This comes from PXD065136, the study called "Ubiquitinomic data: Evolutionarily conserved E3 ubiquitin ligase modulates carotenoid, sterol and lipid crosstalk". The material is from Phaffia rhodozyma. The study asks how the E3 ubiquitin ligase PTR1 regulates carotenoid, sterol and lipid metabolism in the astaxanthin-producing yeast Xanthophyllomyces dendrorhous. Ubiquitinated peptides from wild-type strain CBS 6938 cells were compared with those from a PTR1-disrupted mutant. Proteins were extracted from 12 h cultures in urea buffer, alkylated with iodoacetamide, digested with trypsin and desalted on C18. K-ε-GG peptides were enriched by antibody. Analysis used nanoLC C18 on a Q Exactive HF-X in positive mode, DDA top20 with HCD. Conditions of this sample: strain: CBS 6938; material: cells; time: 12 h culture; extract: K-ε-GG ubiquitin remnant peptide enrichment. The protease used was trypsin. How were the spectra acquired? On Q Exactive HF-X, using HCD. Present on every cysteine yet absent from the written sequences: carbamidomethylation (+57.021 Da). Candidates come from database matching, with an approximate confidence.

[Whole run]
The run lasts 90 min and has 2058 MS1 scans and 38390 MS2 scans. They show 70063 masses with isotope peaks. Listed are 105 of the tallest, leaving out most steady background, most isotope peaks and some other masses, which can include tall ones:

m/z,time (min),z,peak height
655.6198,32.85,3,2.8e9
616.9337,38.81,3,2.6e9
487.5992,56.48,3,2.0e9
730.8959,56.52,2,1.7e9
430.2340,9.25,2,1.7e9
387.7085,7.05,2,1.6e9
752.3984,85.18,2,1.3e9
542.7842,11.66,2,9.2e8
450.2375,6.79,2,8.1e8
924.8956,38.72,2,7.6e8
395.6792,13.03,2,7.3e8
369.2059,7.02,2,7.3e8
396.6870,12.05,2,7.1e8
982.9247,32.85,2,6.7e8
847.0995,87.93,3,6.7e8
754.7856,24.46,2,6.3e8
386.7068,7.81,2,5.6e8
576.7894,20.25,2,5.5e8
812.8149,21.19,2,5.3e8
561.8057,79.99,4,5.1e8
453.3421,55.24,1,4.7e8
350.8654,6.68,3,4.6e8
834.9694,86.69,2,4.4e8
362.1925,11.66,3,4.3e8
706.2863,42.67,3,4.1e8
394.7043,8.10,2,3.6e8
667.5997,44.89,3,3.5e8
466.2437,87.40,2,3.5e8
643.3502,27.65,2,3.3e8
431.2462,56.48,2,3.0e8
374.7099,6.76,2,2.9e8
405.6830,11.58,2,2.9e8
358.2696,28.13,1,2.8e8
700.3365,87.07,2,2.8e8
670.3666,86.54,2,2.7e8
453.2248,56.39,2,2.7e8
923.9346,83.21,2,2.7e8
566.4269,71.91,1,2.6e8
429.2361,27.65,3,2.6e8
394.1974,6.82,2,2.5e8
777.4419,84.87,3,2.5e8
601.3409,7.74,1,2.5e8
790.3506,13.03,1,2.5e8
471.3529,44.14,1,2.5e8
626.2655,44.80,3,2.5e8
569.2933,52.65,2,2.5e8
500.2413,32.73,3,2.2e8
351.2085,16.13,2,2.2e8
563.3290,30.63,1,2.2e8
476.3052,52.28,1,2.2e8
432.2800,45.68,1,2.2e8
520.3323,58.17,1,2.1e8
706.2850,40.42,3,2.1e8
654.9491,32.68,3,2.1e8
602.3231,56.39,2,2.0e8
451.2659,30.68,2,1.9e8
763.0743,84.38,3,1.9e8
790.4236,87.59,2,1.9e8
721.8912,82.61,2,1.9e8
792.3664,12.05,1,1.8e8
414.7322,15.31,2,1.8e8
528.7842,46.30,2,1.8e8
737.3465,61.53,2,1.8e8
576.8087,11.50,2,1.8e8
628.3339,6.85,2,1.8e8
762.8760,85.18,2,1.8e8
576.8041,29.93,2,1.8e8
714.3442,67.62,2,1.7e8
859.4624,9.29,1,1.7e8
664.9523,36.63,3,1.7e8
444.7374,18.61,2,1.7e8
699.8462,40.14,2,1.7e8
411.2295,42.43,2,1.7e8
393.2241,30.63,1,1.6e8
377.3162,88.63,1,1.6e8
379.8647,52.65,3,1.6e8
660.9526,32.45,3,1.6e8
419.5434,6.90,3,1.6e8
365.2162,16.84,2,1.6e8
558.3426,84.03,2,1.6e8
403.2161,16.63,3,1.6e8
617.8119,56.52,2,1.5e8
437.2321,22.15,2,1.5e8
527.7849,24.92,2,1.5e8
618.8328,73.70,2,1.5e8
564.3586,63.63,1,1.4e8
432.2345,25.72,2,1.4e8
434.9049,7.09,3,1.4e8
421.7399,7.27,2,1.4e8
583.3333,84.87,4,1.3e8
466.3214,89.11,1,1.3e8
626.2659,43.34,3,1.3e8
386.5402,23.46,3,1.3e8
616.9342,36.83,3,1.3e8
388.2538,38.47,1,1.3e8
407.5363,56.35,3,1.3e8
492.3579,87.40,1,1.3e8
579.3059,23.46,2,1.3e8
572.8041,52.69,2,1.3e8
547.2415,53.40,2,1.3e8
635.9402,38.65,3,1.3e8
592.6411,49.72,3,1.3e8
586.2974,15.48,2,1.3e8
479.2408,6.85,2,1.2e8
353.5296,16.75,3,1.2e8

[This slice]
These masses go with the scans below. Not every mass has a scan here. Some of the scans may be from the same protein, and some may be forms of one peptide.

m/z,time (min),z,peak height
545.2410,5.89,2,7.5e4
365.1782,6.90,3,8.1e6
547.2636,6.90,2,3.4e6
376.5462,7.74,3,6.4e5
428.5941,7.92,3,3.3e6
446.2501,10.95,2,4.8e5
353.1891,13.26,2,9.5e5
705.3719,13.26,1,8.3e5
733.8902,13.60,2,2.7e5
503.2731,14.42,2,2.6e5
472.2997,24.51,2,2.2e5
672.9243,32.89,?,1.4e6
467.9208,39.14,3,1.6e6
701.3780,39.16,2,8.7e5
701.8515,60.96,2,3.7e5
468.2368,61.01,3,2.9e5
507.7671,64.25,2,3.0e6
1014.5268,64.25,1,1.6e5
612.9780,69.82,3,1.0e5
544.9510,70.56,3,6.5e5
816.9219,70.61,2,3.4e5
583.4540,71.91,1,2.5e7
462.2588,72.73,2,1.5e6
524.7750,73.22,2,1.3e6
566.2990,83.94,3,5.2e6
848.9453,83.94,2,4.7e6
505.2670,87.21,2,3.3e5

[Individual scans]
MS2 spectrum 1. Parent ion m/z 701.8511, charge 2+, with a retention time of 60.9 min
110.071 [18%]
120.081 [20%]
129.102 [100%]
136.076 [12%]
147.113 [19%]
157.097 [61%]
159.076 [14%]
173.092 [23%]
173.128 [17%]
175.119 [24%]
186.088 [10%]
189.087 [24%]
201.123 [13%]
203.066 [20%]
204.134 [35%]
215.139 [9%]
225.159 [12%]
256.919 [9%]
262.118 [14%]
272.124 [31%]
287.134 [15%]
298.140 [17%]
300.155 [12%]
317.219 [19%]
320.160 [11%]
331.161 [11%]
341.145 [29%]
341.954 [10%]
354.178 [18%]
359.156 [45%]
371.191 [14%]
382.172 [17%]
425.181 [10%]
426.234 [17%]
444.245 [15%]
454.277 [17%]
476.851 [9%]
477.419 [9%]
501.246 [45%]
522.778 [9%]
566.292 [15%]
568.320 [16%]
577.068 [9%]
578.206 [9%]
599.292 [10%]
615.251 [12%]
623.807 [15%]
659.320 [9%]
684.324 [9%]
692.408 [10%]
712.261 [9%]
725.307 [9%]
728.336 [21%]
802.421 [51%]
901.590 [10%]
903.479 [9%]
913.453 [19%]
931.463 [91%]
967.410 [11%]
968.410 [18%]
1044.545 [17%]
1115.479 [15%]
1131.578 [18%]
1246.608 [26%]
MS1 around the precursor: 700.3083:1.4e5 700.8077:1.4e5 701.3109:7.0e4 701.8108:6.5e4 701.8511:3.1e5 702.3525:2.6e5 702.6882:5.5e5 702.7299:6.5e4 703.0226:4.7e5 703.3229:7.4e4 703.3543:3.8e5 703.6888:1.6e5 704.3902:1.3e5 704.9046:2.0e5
Sequence: GVDSIESFNHLGK
Estimated confidence: firm
From: Uncharacterized protein CLU1/cluA/TIF31 involved in mitochondrial morphology/distribution, also found associated with eIF-3 (A0A0F7SHE6, Phaffia rhodozyma)
Explained peaks:
ion	m/z
imm H	110.071
imm F	120.081
a2	129.102
y1	147.113
b2	157.097
internal SI-CO	173.128
internal SI	201.123
internal DS	203.066
y2	204.134
internal FN	262.118
b3	272.124
y3	317.219
a4	331.161
b4-H2O	341.145
b4	359.156
y4	454.277
y9^2	522.778
y10^2	566.292
y5	568.320
y11^2	623.807
y7	802.421
y8-H2O	913.453
y8	931.463
y9	1044.545
y10	1131.578
y11	1246.608

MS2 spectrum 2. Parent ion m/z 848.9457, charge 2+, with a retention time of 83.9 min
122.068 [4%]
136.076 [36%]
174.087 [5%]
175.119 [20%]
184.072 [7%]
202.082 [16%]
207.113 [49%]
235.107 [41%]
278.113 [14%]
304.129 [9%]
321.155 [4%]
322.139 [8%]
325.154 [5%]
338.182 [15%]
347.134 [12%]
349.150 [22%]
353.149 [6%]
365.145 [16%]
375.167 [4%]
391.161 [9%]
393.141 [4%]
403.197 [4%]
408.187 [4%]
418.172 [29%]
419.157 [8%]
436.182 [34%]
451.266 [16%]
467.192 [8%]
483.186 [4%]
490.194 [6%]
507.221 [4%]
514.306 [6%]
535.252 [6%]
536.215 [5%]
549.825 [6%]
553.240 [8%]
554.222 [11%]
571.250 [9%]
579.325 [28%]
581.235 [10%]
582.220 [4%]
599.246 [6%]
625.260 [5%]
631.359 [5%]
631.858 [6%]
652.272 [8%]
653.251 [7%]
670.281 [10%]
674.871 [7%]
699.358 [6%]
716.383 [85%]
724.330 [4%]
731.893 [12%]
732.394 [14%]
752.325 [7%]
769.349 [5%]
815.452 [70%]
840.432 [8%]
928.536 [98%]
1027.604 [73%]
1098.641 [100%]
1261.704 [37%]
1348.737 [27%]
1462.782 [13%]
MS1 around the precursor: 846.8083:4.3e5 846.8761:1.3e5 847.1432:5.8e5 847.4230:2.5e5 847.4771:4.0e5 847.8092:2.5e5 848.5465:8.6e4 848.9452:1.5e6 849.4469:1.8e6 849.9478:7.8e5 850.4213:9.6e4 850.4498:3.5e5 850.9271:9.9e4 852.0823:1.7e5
Sequence: AYNSYAVLVHQLYR
Estimated confidence: firm
From: Uncharacterized protein CLU1/cluA/TIF31 involved in mitochondrial morphology/distribution, also found associated with eIF-3 (A0A0F7SHE6, Phaffia rhodozyma)
Explained peaks:
ion	m/z
imm Y	136.076
internal NS-CO	174.087
y1	175.119
internal NS-H2O	184.072
internal NS	202.082
a2	207.113
b2	235.107
internal YN	278.113
internal SYA-H2O	304.129
a3	321.155
internal SYA	322.139
y2	338.182
internal YNS-H2O	347.134
b3	349.150
internal YNS	365.145
a4	408.187
b4-H2O	418.172
b4-NH3	419.157
b4	436.182
y3	451.266
y8^2	514.306
y9^2	549.825
a5	571.250
y4	579.325
b5-H2O	581.235
b5-NH3	582.220
b5	599.246
y10^2	631.359
y10^2+i	631.858
b6-H2O	652.272
b6-NH3	653.251
b6	670.281
y11^2	674.871
y5-NH3	699.358
y5	716.383
y12^2	731.893
y12^2+i	732.394
b7-NH3	752.325
b7	769.349
y6	815.452
parent-NH3^2	840.432
y7	928.536
y8	1027.604
y9	1098.641
y10	1261.704
y11	1348.737
y12	1462.782

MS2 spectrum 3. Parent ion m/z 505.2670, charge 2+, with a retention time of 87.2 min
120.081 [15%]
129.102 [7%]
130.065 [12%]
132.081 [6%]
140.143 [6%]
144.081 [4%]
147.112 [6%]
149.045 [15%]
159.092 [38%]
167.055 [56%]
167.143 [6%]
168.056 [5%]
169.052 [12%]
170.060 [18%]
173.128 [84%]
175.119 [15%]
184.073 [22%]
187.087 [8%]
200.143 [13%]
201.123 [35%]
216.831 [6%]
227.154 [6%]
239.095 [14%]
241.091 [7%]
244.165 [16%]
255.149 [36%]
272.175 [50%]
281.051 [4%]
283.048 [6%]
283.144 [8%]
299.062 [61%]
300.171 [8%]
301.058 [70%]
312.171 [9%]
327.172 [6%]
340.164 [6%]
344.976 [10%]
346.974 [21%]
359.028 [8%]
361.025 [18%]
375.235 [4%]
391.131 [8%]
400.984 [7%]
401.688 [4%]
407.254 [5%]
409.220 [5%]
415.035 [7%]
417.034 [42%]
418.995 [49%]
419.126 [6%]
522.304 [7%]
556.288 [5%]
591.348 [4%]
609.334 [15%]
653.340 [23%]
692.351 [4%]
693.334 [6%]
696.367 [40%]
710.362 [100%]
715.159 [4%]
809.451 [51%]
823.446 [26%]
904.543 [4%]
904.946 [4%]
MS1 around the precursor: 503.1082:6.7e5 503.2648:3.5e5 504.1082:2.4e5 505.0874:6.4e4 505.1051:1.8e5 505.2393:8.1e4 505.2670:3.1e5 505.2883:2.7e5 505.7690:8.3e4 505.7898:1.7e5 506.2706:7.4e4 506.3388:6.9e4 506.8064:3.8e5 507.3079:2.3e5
Sequence: WLGPFSFR
Estimated confidence: firm
From: Uncharacterized protein CLU1/cluA/TIF31 involved in mitochondrial morphology/distribution, also found associated with eIF-3 (A0A0F7SHE6, Phaffia rhodozyma)
Explained peaks:
ion	m/z
imm F	120.081
imm W	159.092
y1	175.119
a2	272.175
b2	300.171
y5^2	327.172
y3	409.220
y4	556.288
y5	653.340
y6-H2O	692.351
y6-NH3	693.334
y6	710.362
y7	823.446

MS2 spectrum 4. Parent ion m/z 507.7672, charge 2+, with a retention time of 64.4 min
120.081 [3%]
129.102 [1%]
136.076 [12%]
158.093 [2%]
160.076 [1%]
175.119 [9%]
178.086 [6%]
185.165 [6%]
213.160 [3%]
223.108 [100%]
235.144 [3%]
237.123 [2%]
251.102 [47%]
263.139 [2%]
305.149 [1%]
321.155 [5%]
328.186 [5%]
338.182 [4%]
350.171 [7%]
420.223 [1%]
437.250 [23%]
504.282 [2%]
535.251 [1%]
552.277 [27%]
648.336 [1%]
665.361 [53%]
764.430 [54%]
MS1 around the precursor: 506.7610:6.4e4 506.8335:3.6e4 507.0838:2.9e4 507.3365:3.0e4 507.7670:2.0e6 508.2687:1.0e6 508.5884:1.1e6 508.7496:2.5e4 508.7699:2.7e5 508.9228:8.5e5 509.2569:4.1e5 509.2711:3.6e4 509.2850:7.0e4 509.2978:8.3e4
Sequence: SYVLDVYR
Estimated confidence: firm
From: Uncharacterized protein CLU1/cluA/TIF31 involved in mitochondrial morphology/distribution, also found associated with eIF-3 (A0A0F7SHE6, Phaffia rhodozyma)
Explained peaks:
ion	m/z
imm Y	136.076
y1-NH3	158.093
y1	175.119
internal VL-CO	185.165
internal VL	213.160
a2	223.108
internal YV-CO	235.144
b2	251.102
internal YV	263.139
y2-NH3	321.155
internal VLD	328.186
y2	338.182
b3	350.171
y3-NH3	420.223
y3	437.250
y4-NH3	535.251
y4	552.277
y5-NH3	648.336
y5	665.361
y6	764.430

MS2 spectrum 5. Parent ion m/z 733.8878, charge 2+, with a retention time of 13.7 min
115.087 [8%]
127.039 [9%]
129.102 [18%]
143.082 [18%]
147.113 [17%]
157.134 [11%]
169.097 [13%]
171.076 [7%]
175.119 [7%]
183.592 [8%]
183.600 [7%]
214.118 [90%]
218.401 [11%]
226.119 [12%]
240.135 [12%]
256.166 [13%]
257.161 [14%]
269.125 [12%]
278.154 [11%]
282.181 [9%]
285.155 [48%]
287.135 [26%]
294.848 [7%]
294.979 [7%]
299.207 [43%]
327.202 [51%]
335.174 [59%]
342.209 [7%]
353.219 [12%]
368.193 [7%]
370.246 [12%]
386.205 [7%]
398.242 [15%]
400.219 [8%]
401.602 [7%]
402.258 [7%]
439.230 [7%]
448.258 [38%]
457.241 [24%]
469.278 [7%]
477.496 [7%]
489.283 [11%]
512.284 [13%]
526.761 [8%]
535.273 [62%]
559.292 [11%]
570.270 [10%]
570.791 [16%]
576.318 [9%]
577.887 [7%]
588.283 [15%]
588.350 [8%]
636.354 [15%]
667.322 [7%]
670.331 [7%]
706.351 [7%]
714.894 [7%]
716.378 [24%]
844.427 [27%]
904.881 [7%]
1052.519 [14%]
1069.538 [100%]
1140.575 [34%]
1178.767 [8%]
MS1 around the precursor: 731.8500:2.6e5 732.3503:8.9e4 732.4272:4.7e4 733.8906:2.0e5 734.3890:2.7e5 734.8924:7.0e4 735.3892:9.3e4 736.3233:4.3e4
Sequence: AAAIAPQGQQQQQK
Estimated confidence: good
From: Uncharacterized protein CLU1/cluA/TIF31 involved in mitochondrial morphology/distribution, also found associated with eIF-3 (A0A0F7SHE6, Phaffia rhodozyma)
Explained peaks:
ion	m/z
a2	115.087
y1-H2O	129.102
b2	143.082
y1	147.113
internal AP	169.097
b3	214.118
internal PQ	226.119
internal AAI	256.166
y2-H2O	257.161
internal IAP	282.181
a4	299.207
b4	327.202
internal AIAP	353.219
a5	370.246
y3-NH3	386.205
b5	398.242
y9-NH3^2	526.761
y9^2	535.273
y10^2	570.791
y7	844.427
y9-NH3	1052.519
y9	1069.538
y10	1140.575

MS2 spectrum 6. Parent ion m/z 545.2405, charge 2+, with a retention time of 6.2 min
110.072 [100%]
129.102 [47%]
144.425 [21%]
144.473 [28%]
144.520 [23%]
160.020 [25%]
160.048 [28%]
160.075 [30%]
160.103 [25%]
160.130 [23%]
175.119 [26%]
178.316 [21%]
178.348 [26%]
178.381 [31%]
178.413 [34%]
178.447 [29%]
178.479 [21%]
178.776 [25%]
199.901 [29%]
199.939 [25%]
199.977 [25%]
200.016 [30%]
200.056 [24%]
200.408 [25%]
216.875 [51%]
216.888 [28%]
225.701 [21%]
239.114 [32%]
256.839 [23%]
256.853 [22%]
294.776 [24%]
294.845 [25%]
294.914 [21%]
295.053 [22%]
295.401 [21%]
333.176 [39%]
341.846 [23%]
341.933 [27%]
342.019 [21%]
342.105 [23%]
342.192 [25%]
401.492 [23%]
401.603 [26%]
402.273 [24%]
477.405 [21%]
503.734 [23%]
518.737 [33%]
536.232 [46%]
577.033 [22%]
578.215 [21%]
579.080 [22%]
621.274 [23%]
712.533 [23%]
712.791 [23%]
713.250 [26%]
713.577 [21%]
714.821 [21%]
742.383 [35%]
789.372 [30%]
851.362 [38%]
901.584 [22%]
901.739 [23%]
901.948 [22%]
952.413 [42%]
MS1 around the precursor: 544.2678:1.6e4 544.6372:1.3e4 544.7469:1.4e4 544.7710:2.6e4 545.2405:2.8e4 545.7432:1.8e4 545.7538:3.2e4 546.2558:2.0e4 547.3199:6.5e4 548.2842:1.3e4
Sequence: HTETGSACAR
Estimated confidence: good
From: Uncharacterized protein CLU1/cluA/TIF31 involved in mitochondrial morphology/distribution, also found associated with eIF-3 (A0A0F7SHE6, Phaffia rhodozyma)
Explained peaks:
ion	m/z
imm H	110.072
y1	175.119
b2	239.114
parent-H2O^2	536.232
y6	621.274
y8	851.362
y9	952.413

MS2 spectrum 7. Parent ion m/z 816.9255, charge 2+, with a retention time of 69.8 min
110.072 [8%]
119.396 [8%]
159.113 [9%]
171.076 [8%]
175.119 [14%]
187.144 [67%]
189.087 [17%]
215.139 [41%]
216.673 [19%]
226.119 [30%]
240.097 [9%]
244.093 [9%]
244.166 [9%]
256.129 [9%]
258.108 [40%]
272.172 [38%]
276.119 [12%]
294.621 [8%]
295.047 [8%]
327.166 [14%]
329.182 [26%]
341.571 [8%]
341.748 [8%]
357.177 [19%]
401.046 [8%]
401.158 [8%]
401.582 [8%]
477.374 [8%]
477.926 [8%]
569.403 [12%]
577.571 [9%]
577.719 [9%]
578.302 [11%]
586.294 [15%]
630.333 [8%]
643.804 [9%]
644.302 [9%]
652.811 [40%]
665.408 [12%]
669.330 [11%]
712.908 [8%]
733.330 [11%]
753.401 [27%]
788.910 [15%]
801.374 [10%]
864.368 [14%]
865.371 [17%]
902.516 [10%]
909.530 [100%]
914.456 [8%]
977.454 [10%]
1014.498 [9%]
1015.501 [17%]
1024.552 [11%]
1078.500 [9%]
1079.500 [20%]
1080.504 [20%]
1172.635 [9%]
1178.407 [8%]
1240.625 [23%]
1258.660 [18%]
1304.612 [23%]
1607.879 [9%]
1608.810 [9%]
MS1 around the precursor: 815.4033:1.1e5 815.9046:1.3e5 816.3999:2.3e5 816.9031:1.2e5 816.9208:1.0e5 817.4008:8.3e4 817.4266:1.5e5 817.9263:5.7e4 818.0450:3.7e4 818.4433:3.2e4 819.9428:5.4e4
Sequence: STSVSFDPFPRPAPK
Estimated confidence: firm
From: Uncharacterized protein CLU1/cluA/TIF31 involved in mitochondrial morphology/distribution, also found associated with eIF-3 (A0A0F7SHE6, Phaffia rhodozyma)
Explained peaks:
ion	m/z
b2-H2O	171.076
b2	189.087
y2	244.166
b3-H2O	258.108
b3	276.119
b4-H2O	357.177
y6	665.408
y8	909.530
y9	1024.552
y11	1258.660
Likely co-fragmented peptide: TINPQTLMM(+15.99)GQEPR (2+), giving y1 175.119, b2 215.139, y2 272.172, b3 329.182, y5 586.294, y6 733.330, y7 864.368, y8 977.454, y9 1078.500

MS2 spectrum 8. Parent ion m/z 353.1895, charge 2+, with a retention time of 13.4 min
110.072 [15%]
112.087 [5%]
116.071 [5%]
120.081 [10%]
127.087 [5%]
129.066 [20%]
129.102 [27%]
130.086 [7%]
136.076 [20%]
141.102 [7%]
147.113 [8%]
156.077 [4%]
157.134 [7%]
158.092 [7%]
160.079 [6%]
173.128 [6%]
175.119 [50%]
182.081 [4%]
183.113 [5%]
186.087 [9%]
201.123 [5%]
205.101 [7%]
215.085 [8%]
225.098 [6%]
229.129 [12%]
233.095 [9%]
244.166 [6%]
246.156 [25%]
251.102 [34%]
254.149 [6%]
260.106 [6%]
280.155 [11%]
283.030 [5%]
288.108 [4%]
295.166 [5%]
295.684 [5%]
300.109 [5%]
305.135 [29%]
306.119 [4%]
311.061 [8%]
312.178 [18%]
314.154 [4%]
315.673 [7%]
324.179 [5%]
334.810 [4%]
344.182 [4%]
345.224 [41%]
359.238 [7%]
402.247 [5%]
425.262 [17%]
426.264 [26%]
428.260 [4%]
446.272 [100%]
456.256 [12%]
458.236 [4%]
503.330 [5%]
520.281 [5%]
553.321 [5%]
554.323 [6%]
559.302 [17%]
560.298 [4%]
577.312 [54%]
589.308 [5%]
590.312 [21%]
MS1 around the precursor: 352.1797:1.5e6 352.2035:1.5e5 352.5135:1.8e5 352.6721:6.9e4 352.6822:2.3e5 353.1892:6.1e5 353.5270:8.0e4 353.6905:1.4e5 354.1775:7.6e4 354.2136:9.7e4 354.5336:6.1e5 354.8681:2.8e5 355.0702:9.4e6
Sequence: GAMTVAR
Estimated confidence: good
From: Uncharacterized protein CLU1/cluA/TIF31 involved in mitochondrial morphology/distribution, also found associated with eIF-3 (A0A0F7SHE6, Phaffia rhodozyma)
Explained peaks:
ion	m/z
imm R-NH3	112.087
b2	129.066
y1-NH3	158.092
internal TV-CO	173.128
y1	175.119
internal TV-H2O	183.113
internal TV	201.123
internal MT-CO	205.101
internal MT-H2O	215.085
y2-NH3	229.129
internal MT	233.095
y2	246.156
b3	260.106
y5-H2O^2	280.155
y6-H2O^2	315.673
parent-H2O^2	344.182
y3	345.224
y4-H2O	428.260
y4	446.272
y5-H2O	559.302
y5	577.312

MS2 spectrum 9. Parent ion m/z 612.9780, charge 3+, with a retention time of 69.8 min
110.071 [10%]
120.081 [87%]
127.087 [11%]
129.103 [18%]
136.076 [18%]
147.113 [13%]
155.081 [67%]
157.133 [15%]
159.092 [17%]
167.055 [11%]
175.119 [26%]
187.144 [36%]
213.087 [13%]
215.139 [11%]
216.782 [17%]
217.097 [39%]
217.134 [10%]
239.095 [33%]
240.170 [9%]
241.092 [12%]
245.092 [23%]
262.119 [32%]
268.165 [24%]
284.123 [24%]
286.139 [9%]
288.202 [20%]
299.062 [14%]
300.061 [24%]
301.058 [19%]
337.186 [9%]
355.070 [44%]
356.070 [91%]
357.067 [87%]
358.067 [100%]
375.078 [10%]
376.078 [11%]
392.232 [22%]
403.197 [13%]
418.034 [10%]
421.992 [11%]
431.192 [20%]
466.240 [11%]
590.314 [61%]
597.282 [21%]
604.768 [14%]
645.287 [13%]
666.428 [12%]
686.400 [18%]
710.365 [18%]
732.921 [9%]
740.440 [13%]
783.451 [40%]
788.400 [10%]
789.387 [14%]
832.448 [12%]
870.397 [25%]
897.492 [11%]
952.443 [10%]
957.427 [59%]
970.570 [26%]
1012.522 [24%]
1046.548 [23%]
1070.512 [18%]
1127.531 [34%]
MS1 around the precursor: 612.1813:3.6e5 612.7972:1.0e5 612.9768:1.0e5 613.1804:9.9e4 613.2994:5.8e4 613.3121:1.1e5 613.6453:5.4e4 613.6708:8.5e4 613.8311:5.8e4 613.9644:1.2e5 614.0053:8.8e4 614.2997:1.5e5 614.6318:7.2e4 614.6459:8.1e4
Sequence: FNPDAFVDVK(+114.04)PTASSK
Estimated confidence: fair
From: Uncharacterized protein CLU1/cluA/TIF31 involved in mitochondrial morphology/distribution, also found associated with eIF-3 (A0A0F7SHE6, Phaffia rhodozyma), if the peptide is right
Explained peaks:
ion	m/z
imm F	120.081
y1-H2O	129.103
y1	147.113
b2-NH3	245.092
b2	262.119
y6	590.314
y14^2	788.400
y7	832.448
y9	1046.548
Likely co-fragmented peptide: TLDNPPFLGPR (2+), giving y1 175.119, b2 215.139, y6 686.400, y7 783.451, y8 897.492, y9 1012.522

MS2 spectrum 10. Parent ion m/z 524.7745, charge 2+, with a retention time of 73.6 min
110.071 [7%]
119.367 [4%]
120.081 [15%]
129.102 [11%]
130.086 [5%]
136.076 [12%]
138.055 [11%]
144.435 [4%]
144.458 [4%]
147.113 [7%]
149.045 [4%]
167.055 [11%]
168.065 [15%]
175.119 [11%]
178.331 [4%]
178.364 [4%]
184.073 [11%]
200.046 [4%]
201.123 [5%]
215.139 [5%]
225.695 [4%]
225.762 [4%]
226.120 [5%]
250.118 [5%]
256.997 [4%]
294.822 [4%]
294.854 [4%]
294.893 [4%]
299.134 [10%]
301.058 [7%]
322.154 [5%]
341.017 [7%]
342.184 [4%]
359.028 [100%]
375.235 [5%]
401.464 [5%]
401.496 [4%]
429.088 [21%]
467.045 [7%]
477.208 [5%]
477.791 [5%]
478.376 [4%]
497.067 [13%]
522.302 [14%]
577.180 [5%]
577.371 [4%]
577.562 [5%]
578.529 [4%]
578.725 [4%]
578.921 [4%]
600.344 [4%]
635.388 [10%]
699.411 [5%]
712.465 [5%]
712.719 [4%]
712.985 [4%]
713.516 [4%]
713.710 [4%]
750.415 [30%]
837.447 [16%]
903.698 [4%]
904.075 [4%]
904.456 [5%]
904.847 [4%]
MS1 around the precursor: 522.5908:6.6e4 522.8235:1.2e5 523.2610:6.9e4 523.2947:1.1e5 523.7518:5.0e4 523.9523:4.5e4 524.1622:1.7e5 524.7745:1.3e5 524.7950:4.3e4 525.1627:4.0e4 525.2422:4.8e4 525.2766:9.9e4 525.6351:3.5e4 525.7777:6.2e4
Sequence: GGPSDIFSLR
Estimated confidence: firm
From: Uncharacterized protein CLU1/cluA/TIF31 involved in mitochondrial morphology/distribution, also found associated with eIF-3 (A0A0F7SHE6, Phaffia rhodozyma)
Explained peaks:
ion	m/z
imm F	120.081
y1	175.119
b4	299.134
y3	375.235
y4	522.302
y5	635.388
y6	750.415
y7	837.447

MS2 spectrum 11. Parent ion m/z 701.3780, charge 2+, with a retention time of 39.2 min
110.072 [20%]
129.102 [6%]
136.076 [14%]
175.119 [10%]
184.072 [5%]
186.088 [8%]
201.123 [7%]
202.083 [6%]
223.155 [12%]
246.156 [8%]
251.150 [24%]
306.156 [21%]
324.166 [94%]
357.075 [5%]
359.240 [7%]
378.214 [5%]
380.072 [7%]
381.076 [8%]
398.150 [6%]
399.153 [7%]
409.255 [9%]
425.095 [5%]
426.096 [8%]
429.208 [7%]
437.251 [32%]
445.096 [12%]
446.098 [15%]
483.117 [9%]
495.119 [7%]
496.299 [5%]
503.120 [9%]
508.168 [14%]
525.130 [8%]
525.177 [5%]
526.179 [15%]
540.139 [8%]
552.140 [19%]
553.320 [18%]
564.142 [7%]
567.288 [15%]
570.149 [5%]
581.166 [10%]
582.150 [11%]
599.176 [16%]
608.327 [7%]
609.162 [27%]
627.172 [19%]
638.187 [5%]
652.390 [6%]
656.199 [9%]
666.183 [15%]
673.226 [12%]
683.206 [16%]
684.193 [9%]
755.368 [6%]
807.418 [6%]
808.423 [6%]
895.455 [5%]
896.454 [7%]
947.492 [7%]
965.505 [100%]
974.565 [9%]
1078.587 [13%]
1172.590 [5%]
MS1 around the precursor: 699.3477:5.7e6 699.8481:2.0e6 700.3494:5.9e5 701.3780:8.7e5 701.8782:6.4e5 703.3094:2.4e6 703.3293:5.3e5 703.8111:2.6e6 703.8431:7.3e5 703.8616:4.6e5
Sequence: SVHLPISTPEGHK
Estimated confidence: good
From: Uncharacterized protein CLU1/cluA/TIF31 involved in mitochondrial morphology/distribution, also found associated with eIF-3 (A0A0F7SHE6, Phaffia rhodozyma)
Explained peaks:
ion	m/z
imm H	110.072
y1-H2O	129.102
b3-H2O	306.156
b3	324.166
a4	409.255
b4	437.251
y5	567.288
y11^2	608.327
y7	755.368
y9-H2O	947.492
y9	965.505
y10	1078.587

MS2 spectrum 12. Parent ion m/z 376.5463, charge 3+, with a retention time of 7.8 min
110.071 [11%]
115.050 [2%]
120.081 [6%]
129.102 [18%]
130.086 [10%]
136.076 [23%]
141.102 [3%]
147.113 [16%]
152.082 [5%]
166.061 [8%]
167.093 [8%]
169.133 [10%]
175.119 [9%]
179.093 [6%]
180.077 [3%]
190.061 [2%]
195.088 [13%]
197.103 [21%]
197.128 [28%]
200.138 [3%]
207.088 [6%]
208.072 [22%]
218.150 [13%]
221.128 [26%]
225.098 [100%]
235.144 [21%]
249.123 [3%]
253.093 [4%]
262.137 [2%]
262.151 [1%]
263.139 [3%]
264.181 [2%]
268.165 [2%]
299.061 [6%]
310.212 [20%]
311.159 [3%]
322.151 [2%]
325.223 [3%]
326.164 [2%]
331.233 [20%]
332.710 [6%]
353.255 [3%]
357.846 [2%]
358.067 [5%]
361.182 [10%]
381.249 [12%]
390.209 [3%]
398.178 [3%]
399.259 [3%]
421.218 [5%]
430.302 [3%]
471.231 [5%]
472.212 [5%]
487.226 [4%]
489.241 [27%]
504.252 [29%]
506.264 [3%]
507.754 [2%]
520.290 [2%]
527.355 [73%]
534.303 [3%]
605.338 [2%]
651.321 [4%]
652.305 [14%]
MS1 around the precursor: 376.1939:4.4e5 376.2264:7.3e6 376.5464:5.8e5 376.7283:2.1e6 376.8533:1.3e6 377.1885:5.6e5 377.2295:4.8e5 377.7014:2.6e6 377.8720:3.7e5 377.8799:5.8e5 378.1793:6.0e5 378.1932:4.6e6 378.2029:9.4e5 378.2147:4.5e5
Sequence: unassigned

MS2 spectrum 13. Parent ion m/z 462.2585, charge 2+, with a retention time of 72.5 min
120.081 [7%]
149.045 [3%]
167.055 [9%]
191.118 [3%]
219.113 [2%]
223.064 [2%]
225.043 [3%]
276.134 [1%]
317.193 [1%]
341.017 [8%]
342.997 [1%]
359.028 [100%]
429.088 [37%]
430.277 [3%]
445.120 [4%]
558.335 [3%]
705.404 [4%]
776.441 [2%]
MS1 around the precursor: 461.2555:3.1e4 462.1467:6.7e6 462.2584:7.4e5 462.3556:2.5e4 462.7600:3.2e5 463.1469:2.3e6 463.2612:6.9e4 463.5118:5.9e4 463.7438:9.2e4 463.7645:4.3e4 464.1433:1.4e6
Sequence: FAFQLAAR
Estimated confidence: good
From: Uncharacterized protein CLU1/cluA/TIF31 involved in mitochondrial morphology/distribution, also found associated with eIF-3 (A0A0F7SHE6, Phaffia rhodozyma)
Explained peaks:
ion	m/z
imm F	120.081
a2	191.118
b2	219.113
y3	317.193
y4	430.277
y5	558.335
y6	705.404
y7	776.441

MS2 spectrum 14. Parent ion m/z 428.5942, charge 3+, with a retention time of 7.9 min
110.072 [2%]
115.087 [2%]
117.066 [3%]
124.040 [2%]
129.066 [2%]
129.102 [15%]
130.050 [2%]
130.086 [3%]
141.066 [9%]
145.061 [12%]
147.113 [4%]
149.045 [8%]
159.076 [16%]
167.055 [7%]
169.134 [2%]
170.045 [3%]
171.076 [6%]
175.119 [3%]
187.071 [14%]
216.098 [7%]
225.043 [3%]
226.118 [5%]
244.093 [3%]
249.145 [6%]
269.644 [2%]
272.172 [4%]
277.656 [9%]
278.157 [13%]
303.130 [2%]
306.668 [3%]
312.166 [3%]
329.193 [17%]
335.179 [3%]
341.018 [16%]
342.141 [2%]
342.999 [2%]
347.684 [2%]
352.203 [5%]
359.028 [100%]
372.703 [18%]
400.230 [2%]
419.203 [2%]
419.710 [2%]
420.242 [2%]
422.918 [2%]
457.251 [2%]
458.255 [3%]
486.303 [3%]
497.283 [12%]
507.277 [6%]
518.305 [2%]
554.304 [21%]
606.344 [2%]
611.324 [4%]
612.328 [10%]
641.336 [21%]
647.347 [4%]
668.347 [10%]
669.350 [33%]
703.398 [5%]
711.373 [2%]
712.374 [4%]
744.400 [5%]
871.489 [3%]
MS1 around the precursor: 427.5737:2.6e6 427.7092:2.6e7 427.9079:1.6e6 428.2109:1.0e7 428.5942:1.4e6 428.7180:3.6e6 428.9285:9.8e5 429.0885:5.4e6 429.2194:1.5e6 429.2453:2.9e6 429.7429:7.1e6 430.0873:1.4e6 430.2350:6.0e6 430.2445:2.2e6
Sequence: KGVKPAPVSTTAK
Estimated confidence: good
From: Uncharacterized protein CLU1/cluA/TIF31 involved in mitochondrial morphology/distribution, also found associated with eIF-3 (A0A0F7SHE6, Phaffia rhodozyma)
Explained peaks:
ion	m/z
y1-H2O	129.102
y1-NH3	130.086
y1	147.113
y7^2	352.203
y4	420.242
parent-NH3^3	422.918
y5	507.277
y6	606.344
y7	703.398
y9	871.489

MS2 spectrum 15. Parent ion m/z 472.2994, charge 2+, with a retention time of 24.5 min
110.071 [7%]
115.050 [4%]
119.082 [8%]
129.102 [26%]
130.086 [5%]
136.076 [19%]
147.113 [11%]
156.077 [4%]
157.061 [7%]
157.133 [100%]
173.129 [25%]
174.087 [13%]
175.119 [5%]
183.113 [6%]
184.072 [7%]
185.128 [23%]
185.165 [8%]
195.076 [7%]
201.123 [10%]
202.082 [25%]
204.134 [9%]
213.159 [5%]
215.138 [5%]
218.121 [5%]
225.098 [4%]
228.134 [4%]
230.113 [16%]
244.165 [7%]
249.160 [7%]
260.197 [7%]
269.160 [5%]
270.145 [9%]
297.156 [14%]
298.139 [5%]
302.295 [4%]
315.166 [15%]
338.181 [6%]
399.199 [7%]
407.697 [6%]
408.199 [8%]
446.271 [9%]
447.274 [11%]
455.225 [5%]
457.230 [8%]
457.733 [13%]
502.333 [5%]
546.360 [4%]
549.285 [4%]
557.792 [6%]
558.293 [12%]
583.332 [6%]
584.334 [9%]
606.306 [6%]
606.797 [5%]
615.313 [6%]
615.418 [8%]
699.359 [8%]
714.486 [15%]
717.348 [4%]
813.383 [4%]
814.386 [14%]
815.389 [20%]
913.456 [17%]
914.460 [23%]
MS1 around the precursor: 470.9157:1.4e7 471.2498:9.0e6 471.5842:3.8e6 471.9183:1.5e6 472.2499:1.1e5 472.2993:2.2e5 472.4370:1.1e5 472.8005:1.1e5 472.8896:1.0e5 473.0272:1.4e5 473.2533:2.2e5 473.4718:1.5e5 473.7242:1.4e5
Sequence: TQVLK(+114.04)LK
Estimated confidence: good
From: Uncharacterized protein CLU1/cluA/TIF31 involved in mitochondrial morphology/distribution, also found associated with eIF-3 (A0A0F7SHE6, Phaffia rhodozyma)
Explained peaks:
ion	m/z
y1-H2O	129.102
y1-NH3	130.086
y1	147.113
b2	230.113
y2	260.197
y3	502.333
y4	615.418
y5	714.486

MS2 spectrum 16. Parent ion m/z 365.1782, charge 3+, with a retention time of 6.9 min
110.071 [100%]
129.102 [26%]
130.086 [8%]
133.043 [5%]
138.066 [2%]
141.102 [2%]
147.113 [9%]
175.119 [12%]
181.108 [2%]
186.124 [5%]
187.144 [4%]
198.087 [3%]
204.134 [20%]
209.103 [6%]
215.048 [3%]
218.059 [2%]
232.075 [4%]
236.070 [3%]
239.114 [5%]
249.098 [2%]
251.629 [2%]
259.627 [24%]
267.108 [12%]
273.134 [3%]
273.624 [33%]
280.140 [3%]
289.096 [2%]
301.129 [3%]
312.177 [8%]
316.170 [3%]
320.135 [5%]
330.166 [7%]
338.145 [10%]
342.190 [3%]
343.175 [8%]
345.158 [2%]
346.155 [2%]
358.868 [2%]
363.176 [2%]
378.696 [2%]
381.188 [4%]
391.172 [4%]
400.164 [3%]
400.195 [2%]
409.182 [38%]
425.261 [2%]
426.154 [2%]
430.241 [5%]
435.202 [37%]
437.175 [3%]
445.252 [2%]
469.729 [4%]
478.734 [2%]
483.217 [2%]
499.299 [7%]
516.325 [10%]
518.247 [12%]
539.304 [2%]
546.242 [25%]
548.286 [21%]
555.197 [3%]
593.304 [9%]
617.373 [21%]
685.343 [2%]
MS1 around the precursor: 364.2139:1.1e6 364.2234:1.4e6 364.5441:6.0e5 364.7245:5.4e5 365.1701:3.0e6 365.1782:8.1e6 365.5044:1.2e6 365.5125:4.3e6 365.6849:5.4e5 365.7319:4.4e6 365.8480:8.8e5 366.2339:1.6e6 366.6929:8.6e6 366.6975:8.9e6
Sequence: HEAAHIACGK
Estimated confidence: firm
From: Uncharacterized protein CLU1/cluA/TIF31 involved in mitochondrial morphology/distribution, also found associated with eIF-3 (A0A0F7SHE6, Phaffia rhodozyma)
Explained peaks:
ion	m/z
imm H	110.071
y1-H2O	129.102
y1-NH3	130.086
imm C(cam)	133.043
y1	147.113
internal AH-CO	181.108
y2-H2O	186.124
y2	204.134
internal AH	209.103
internal CG	218.059
internal AC	232.075
a2	239.114
b2-H2O	249.098
b2	267.108
b5^2	273.624
internal AAH	280.140
internal ACG	289.096
b3-H2O	320.135
b6^2	330.166
b3	338.145
y6^2	343.175
internal IAC	345.158
y3-H2O	346.155
y7^2	378.696
a4	381.188
b4-H2O	391.172
b4	409.182
y4	435.202
y9-H2O^2	469.729
y9^2	478.734
a5	518.247
b5	546.242
y5	548.286
y6	685.343

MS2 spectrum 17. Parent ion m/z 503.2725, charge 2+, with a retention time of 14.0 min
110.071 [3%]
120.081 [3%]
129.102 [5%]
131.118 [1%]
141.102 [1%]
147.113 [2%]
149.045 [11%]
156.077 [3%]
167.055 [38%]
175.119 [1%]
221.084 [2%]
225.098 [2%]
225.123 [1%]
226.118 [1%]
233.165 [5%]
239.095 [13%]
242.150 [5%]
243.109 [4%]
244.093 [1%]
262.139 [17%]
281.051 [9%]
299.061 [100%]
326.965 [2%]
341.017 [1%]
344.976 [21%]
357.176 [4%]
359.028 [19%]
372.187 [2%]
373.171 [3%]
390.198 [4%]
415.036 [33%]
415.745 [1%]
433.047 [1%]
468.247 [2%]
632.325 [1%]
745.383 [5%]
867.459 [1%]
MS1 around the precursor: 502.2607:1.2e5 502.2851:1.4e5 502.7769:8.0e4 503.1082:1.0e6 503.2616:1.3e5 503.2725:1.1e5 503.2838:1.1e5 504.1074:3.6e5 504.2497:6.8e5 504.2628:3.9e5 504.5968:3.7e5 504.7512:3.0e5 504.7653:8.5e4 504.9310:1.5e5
Sequence: FISGDK(+114.04)PK
Estimated confidence: tentative
From: Uncharacterized protein CLU1/cluA/TIF31 involved in mitochondrial morphology/distribution, also found associated with eIF-3 (A0A0F7SHE6, Phaffia rhodozyma), if the peptide is right
Explained peaks:
ion	m/z
imm F	120.081
y1-H2O	129.102
y1	147.113
a2	233.165
y6	745.383

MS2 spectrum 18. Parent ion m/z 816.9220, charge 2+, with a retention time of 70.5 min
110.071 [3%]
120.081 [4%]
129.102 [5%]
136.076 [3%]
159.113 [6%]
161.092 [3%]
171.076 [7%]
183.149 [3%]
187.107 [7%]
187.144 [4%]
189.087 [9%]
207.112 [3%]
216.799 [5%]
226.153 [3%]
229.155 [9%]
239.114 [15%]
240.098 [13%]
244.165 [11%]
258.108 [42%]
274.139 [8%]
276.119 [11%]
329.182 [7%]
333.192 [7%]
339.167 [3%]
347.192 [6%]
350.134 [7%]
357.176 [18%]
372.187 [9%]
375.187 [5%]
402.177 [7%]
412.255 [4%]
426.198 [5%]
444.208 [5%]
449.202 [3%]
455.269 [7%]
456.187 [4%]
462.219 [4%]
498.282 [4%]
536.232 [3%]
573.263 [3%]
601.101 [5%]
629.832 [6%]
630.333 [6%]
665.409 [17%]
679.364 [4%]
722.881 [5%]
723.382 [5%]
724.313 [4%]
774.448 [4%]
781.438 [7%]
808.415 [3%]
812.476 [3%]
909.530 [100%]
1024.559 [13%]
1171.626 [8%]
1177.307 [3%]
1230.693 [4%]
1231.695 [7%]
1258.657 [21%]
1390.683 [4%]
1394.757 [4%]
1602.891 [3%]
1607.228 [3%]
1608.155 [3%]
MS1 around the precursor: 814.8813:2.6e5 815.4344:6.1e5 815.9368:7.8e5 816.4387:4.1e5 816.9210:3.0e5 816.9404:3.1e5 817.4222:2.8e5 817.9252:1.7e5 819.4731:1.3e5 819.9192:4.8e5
Same precursor as scan 7. The peaks in common include scan 7's b2, b3, y2, y6, y8, y9 and y11.
Sequence: STSVSFDPFPRPAPK
Estimated confidence: firm
From: Uncharacterized protein CLU1/cluA/TIF31 involved in mitochondrial morphology/distribution, also found associated with eIF-3 (A0A0F7SHE6, Phaffia rhodozyma)
Explained peaks:
ion	m/z
imm F	120.081
y1-H2O	129.102
internal SV-CO	159.113
a2	161.092
b2-H2O	171.076
internal SV	187.107
b2	189.087
y2-H2O	226.153
y2	244.165
b3-H2O	258.108
internal SVS	274.139
b3	276.119
a4	347.192
internal SFD	350.134
b4-H2O	357.176
b4	375.187
y4	412.255
b5-H2O	444.208
internal VSFD	449.202
y8^2	455.269
b5	462.219
internal PFPR	498.282
y11^2	629.832
y11^2+i	630.333
y6	665.409
y12^2	679.364
y13^2	722.881
y13^2+i	723.382
b7	724.313
parent-NH3^2	808.415
y7	812.476
y8	909.530
y9	1024.559
y10	1171.626
y11	1258.657

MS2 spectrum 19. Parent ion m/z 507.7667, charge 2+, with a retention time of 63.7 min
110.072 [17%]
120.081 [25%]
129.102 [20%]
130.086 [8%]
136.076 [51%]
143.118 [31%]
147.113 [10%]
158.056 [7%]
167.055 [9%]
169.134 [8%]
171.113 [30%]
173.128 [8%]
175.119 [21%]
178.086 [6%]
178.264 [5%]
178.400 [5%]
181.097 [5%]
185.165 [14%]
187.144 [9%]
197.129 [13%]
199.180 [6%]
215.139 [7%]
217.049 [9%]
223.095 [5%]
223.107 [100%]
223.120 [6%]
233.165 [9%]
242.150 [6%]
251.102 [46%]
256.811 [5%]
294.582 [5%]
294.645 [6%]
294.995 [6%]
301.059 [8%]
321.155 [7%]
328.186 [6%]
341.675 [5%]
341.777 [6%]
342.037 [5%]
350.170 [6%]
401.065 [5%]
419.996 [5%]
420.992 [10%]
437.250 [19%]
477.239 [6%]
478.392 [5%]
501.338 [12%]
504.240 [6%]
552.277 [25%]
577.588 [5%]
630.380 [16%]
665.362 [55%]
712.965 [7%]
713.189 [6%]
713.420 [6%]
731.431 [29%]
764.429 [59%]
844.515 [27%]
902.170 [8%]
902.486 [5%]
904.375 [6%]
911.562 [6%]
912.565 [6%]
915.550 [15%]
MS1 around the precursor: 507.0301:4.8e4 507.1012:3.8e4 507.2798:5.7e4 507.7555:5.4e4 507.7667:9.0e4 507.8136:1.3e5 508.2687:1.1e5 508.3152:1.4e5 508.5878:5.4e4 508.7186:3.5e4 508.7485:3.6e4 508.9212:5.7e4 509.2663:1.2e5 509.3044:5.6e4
The same precursor as scan 4. Shared peaks include that scan's b2, b3, y1, y3, y4, y5 and y6.
Sequence: SYVLDVYR
Estimated confidence: firm
From: Uncharacterized protein CLU1/cluA/TIF31 involved in mitochondrial morphology/distribution, also found associated with eIF-3 (A0A0F7SHE6, Phaffia rhodozyma)
Explained peaks:
ion	m/z
imm Y	136.076
y1	175.119
a2	223.107
b2	251.102
y2-NH3	321.155
internal VLD	328.186
b3	350.170
y3	437.250
y4	552.277
y5	665.362
y6	764.429
Likely co-fragmented peptide: VALTEAGLIK (2+), giving y1 147.113, b2 171.113, y5 501.338, y6 630.380, y7 731.431, y8 844.515, y9 915.550

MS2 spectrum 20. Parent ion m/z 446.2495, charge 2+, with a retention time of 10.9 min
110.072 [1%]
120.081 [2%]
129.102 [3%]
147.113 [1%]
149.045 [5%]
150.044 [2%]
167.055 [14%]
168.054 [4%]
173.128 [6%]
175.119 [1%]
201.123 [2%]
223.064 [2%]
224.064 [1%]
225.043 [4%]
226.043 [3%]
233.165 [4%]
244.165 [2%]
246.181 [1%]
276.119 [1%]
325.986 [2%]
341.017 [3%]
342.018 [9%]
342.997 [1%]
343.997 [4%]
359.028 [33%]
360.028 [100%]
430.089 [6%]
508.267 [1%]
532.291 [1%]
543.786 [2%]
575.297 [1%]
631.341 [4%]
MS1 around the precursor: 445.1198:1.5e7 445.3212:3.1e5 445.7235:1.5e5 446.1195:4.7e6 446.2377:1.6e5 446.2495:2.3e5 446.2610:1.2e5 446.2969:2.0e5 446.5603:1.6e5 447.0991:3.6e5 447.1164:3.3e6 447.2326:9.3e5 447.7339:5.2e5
Sequence: FISGDKPK
Estimated confidence: tentative
From: Uncharacterized protein CLU1/cluA/TIF31 involved in mitochondrial morphology/distribution, also found associated with eIF-3 (A0A0F7SHE6, Phaffia rhodozyma), if the peptide is right
Explained peaks:
ion	m/z
imm F	120.081
y1-H2O	129.102
y1	147.113
a2	233.165
y2	244.165
y6	631.341

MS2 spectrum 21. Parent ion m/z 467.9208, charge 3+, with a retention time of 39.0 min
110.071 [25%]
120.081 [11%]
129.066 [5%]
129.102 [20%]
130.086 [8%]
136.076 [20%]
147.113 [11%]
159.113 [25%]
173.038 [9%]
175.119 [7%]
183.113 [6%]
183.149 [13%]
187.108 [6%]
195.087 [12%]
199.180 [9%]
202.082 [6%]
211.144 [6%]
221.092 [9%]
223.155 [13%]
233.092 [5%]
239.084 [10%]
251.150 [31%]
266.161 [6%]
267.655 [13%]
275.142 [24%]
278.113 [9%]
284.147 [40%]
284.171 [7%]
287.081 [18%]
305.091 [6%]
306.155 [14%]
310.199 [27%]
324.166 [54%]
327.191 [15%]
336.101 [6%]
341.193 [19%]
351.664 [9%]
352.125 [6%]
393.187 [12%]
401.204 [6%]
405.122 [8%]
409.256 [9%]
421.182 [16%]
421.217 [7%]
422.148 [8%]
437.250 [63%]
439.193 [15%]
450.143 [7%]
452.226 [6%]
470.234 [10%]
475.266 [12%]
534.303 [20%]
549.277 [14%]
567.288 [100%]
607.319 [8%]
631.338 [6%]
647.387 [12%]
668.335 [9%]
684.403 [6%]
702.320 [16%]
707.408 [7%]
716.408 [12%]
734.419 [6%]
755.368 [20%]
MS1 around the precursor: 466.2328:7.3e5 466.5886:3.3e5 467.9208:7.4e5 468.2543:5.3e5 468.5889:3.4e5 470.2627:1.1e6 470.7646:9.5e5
Same neutral mass as scan 11, in a different charge state and at about the same time. The peaks in common include scan 11's b3, b4, y5 and y7.
Sequence: SVHLPISTPEGHK
Estimated confidence: firm
From: Uncharacterized protein CLU1/cluA/TIF31 involved in mitochondrial morphology/distribution, also found associated with eIF-3 (A0A0F7SHE6, Phaffia rhodozyma)
Explained peaks:
ion	m/z
imm H	110.071
y1-H2O	129.102
y1-NH3	130.086
y1	147.113
a2	159.113
internal LP-CO	183.149
b2	187.108
internal GH	195.087
internal LP	211.144
internal HL-CO	223.155
internal HL	251.150
y2-H2O	266.161
b5^2	267.655
y5-H2O^2	275.142
y5^2	284.147
y2	284.171
b3-H2O	306.155
b3	324.166
y3	341.193
a4	409.256
internal PEGH	421.182
b4	437.250
y4-H2O	452.226
y4	470.234
b5	534.303
y5-H2O	549.277
y5	567.288
b6	647.387
y6	668.335
b7-H2O	716.408
b7	734.419
y7	755.368

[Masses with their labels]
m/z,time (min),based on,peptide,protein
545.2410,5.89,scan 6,HTETGSACAR,"Uncharacterized protein CLU1/cluA/TIF31 involved in mitochondrial morphology/distribution, also found associated with eIF-3 (A0A0F7SHE6)"
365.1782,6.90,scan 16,HEAAHIACGK,"Uncharacterized protein CLU1/cluA/TIF31 involved in mitochondrial morphology/distribution, also found associated with eIF-3 (A0A0F7SHE6)"
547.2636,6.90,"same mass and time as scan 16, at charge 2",HEAAHIACGK,"Uncharacterized protein CLU1/cluA/TIF31 involved in mitochondrial morphology/distribution, also found associated with eIF-3 (A0A0F7SHE6)"
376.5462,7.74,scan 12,unknown,-
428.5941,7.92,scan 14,KGVKPAPVSTTAK,"Uncharacterized protein CLU1/cluA/TIF31 involved in mitochondrial morphology/distribution, also found associated with eIF-3 (A0A0F7SHE6)"
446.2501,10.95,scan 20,FISGDKPK (uncertain),"Uncharacterized protein CLU1/cluA/TIF31 involved in mitochondrial morphology/distribution, also found associated with eIF-3 (A0A0F7SHE6), if the peptide is right"
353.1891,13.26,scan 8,GAMTVAR,"Uncharacterized protein CLU1/cluA/TIF31 involved in mitochondrial morphology/distribution, also found associated with eIF-3 (A0A0F7SHE6)"
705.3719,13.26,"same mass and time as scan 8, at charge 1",GAMTVAR,"Uncharacterized protein CLU1/cluA/TIF31 involved in mitochondrial morphology/distribution, also found associated with eIF-3 (A0A0F7SHE6)"
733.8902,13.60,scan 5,AAAIAPQGQQQQQK,"Uncharacterized protein CLU1/cluA/TIF31 involved in mitochondrial morphology/distribution, also found associated with eIF-3 (A0A0F7SHE6)"
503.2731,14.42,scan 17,FISGDK(+114.04)PK (only a guess),"Uncharacterized protein CLU1/cluA/TIF31 involved in mitochondrial morphology/distribution, also found associated with eIF-3 (A0A0F7SHE6), if the peptide is right"
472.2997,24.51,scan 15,TQVLK(+114.04)LK,"Uncharacterized protein CLU1/cluA/TIF31 involved in mitochondrial morphology/distribution, also found associated with eIF-3 (A0A0F7SHE6)"
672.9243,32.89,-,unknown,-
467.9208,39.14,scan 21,SVHLPISTPEGHK,"Uncharacterized protein CLU1/cluA/TIF31 involved in mitochondrial morphology/distribution, also found associated with eIF-3 (A0A0F7SHE6)"
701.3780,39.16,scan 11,SVHLPISTPEGHK,"Uncharacterized protein CLU1/cluA/TIF31 involved in mitochondrial morphology/distribution, also found associated with eIF-3 (A0A0F7SHE6)"
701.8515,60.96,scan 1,GVDSIESFNHLGK,"Uncharacterized protein CLU1/cluA/TIF31 involved in mitochondrial morphology/distribution, also found associated with eIF-3 (A0A0F7SHE6)"
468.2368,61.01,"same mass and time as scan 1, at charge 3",GVDSIESFNHLGK,"Uncharacterized protein CLU1/cluA/TIF31 involved in mitochondrial morphology/distribution, also found associated with eIF-3 (A0A0F7SHE6)"
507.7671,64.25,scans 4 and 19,SYVLDVYR,"Uncharacterized protein CLU1/cluA/TIF31 involved in mitochondrial morphology/distribution, also found associated with eIF-3 (A0A0F7SHE6)"
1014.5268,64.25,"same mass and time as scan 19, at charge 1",SYVLDVYR,"Uncharacterized protein CLU1/cluA/TIF31 involved in mitochondrial morphology/distribution, also found associated with eIF-3 (A0A0F7SHE6)"
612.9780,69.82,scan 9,FNPDAFVDVK(+114.04)PTASSK (uncertain),"Uncharacterized protein CLU1/cluA/TIF31 involved in mitochondrial morphology/distribution, also found associated with eIF-3 (A0A0F7SHE6), if the peptide is right"
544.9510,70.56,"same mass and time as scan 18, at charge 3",STSVSFDPFPRPAPK,"Uncharacterized protein CLU1/cluA/TIF31 involved in mitochondrial morphology/distribution, also found associated with eIF-3 (A0A0F7SHE6)"
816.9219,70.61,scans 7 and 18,STSVSFDPFPRPAPK,"Uncharacterized protein CLU1/cluA/TIF31 involved in mitochondrial morphology/distribution, also found associated with eIF-3 (A0A0F7SHE6)"
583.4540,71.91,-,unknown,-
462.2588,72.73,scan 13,FAFQLAAR,"Uncharacterized protein CLU1/cluA/TIF31 involved in mitochondrial morphology/distribution, also found associated with eIF-3 (A0A0F7SHE6)"
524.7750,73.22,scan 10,GGPSDIFSLR,"Uncharacterized protein CLU1/cluA/TIF31 involved in mitochondrial morphology/distribution, also found associated with eIF-3 (A0A0F7SHE6)"
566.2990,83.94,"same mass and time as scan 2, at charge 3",AYNSYAVLVHQLYR,"Uncharacterized protein CLU1/cluA/TIF31 involved in mitochondrial morphology/distribution, also found associated with eIF-3 (A0A0F7SHE6)"
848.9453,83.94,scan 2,AYNSYAVLVHQLYR,"Uncharacterized protein CLU1/cluA/TIF31 involved in mitochondrial morphology/distribution, also found associated with eIF-3 (A0A0F7SHE6)"
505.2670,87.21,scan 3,WLGPFSFR,"Uncharacterized protein CLU1/cluA/TIF31 involved in mitochondrial morphology/distribution, also found associated with eIF-3 (A0A0F7SHE6)"

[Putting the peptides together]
- Scans 1, 2, 3, 4, 5, 6, 7, 8, 10, 11, 13, 14, 15, 16, 18, 19 and 21: 14 peptides of Uncharacterized protein CLU1/cluA/TIF31 involved in mitochondrial morphology/distribution, also found associated with eIF-3 (A0A0F7SHE6, Phaffia rhodozyma). These scans cover residues 68-80, 112-119, 183-189, 248-260, 352-366, 496-502, 529-551, 702-709, 868-877, 1104-1111, 1161-1170, 1213-1226 and 1425-1438 of its 1523 residues. Scans 9, 17 and 20 may belong here too.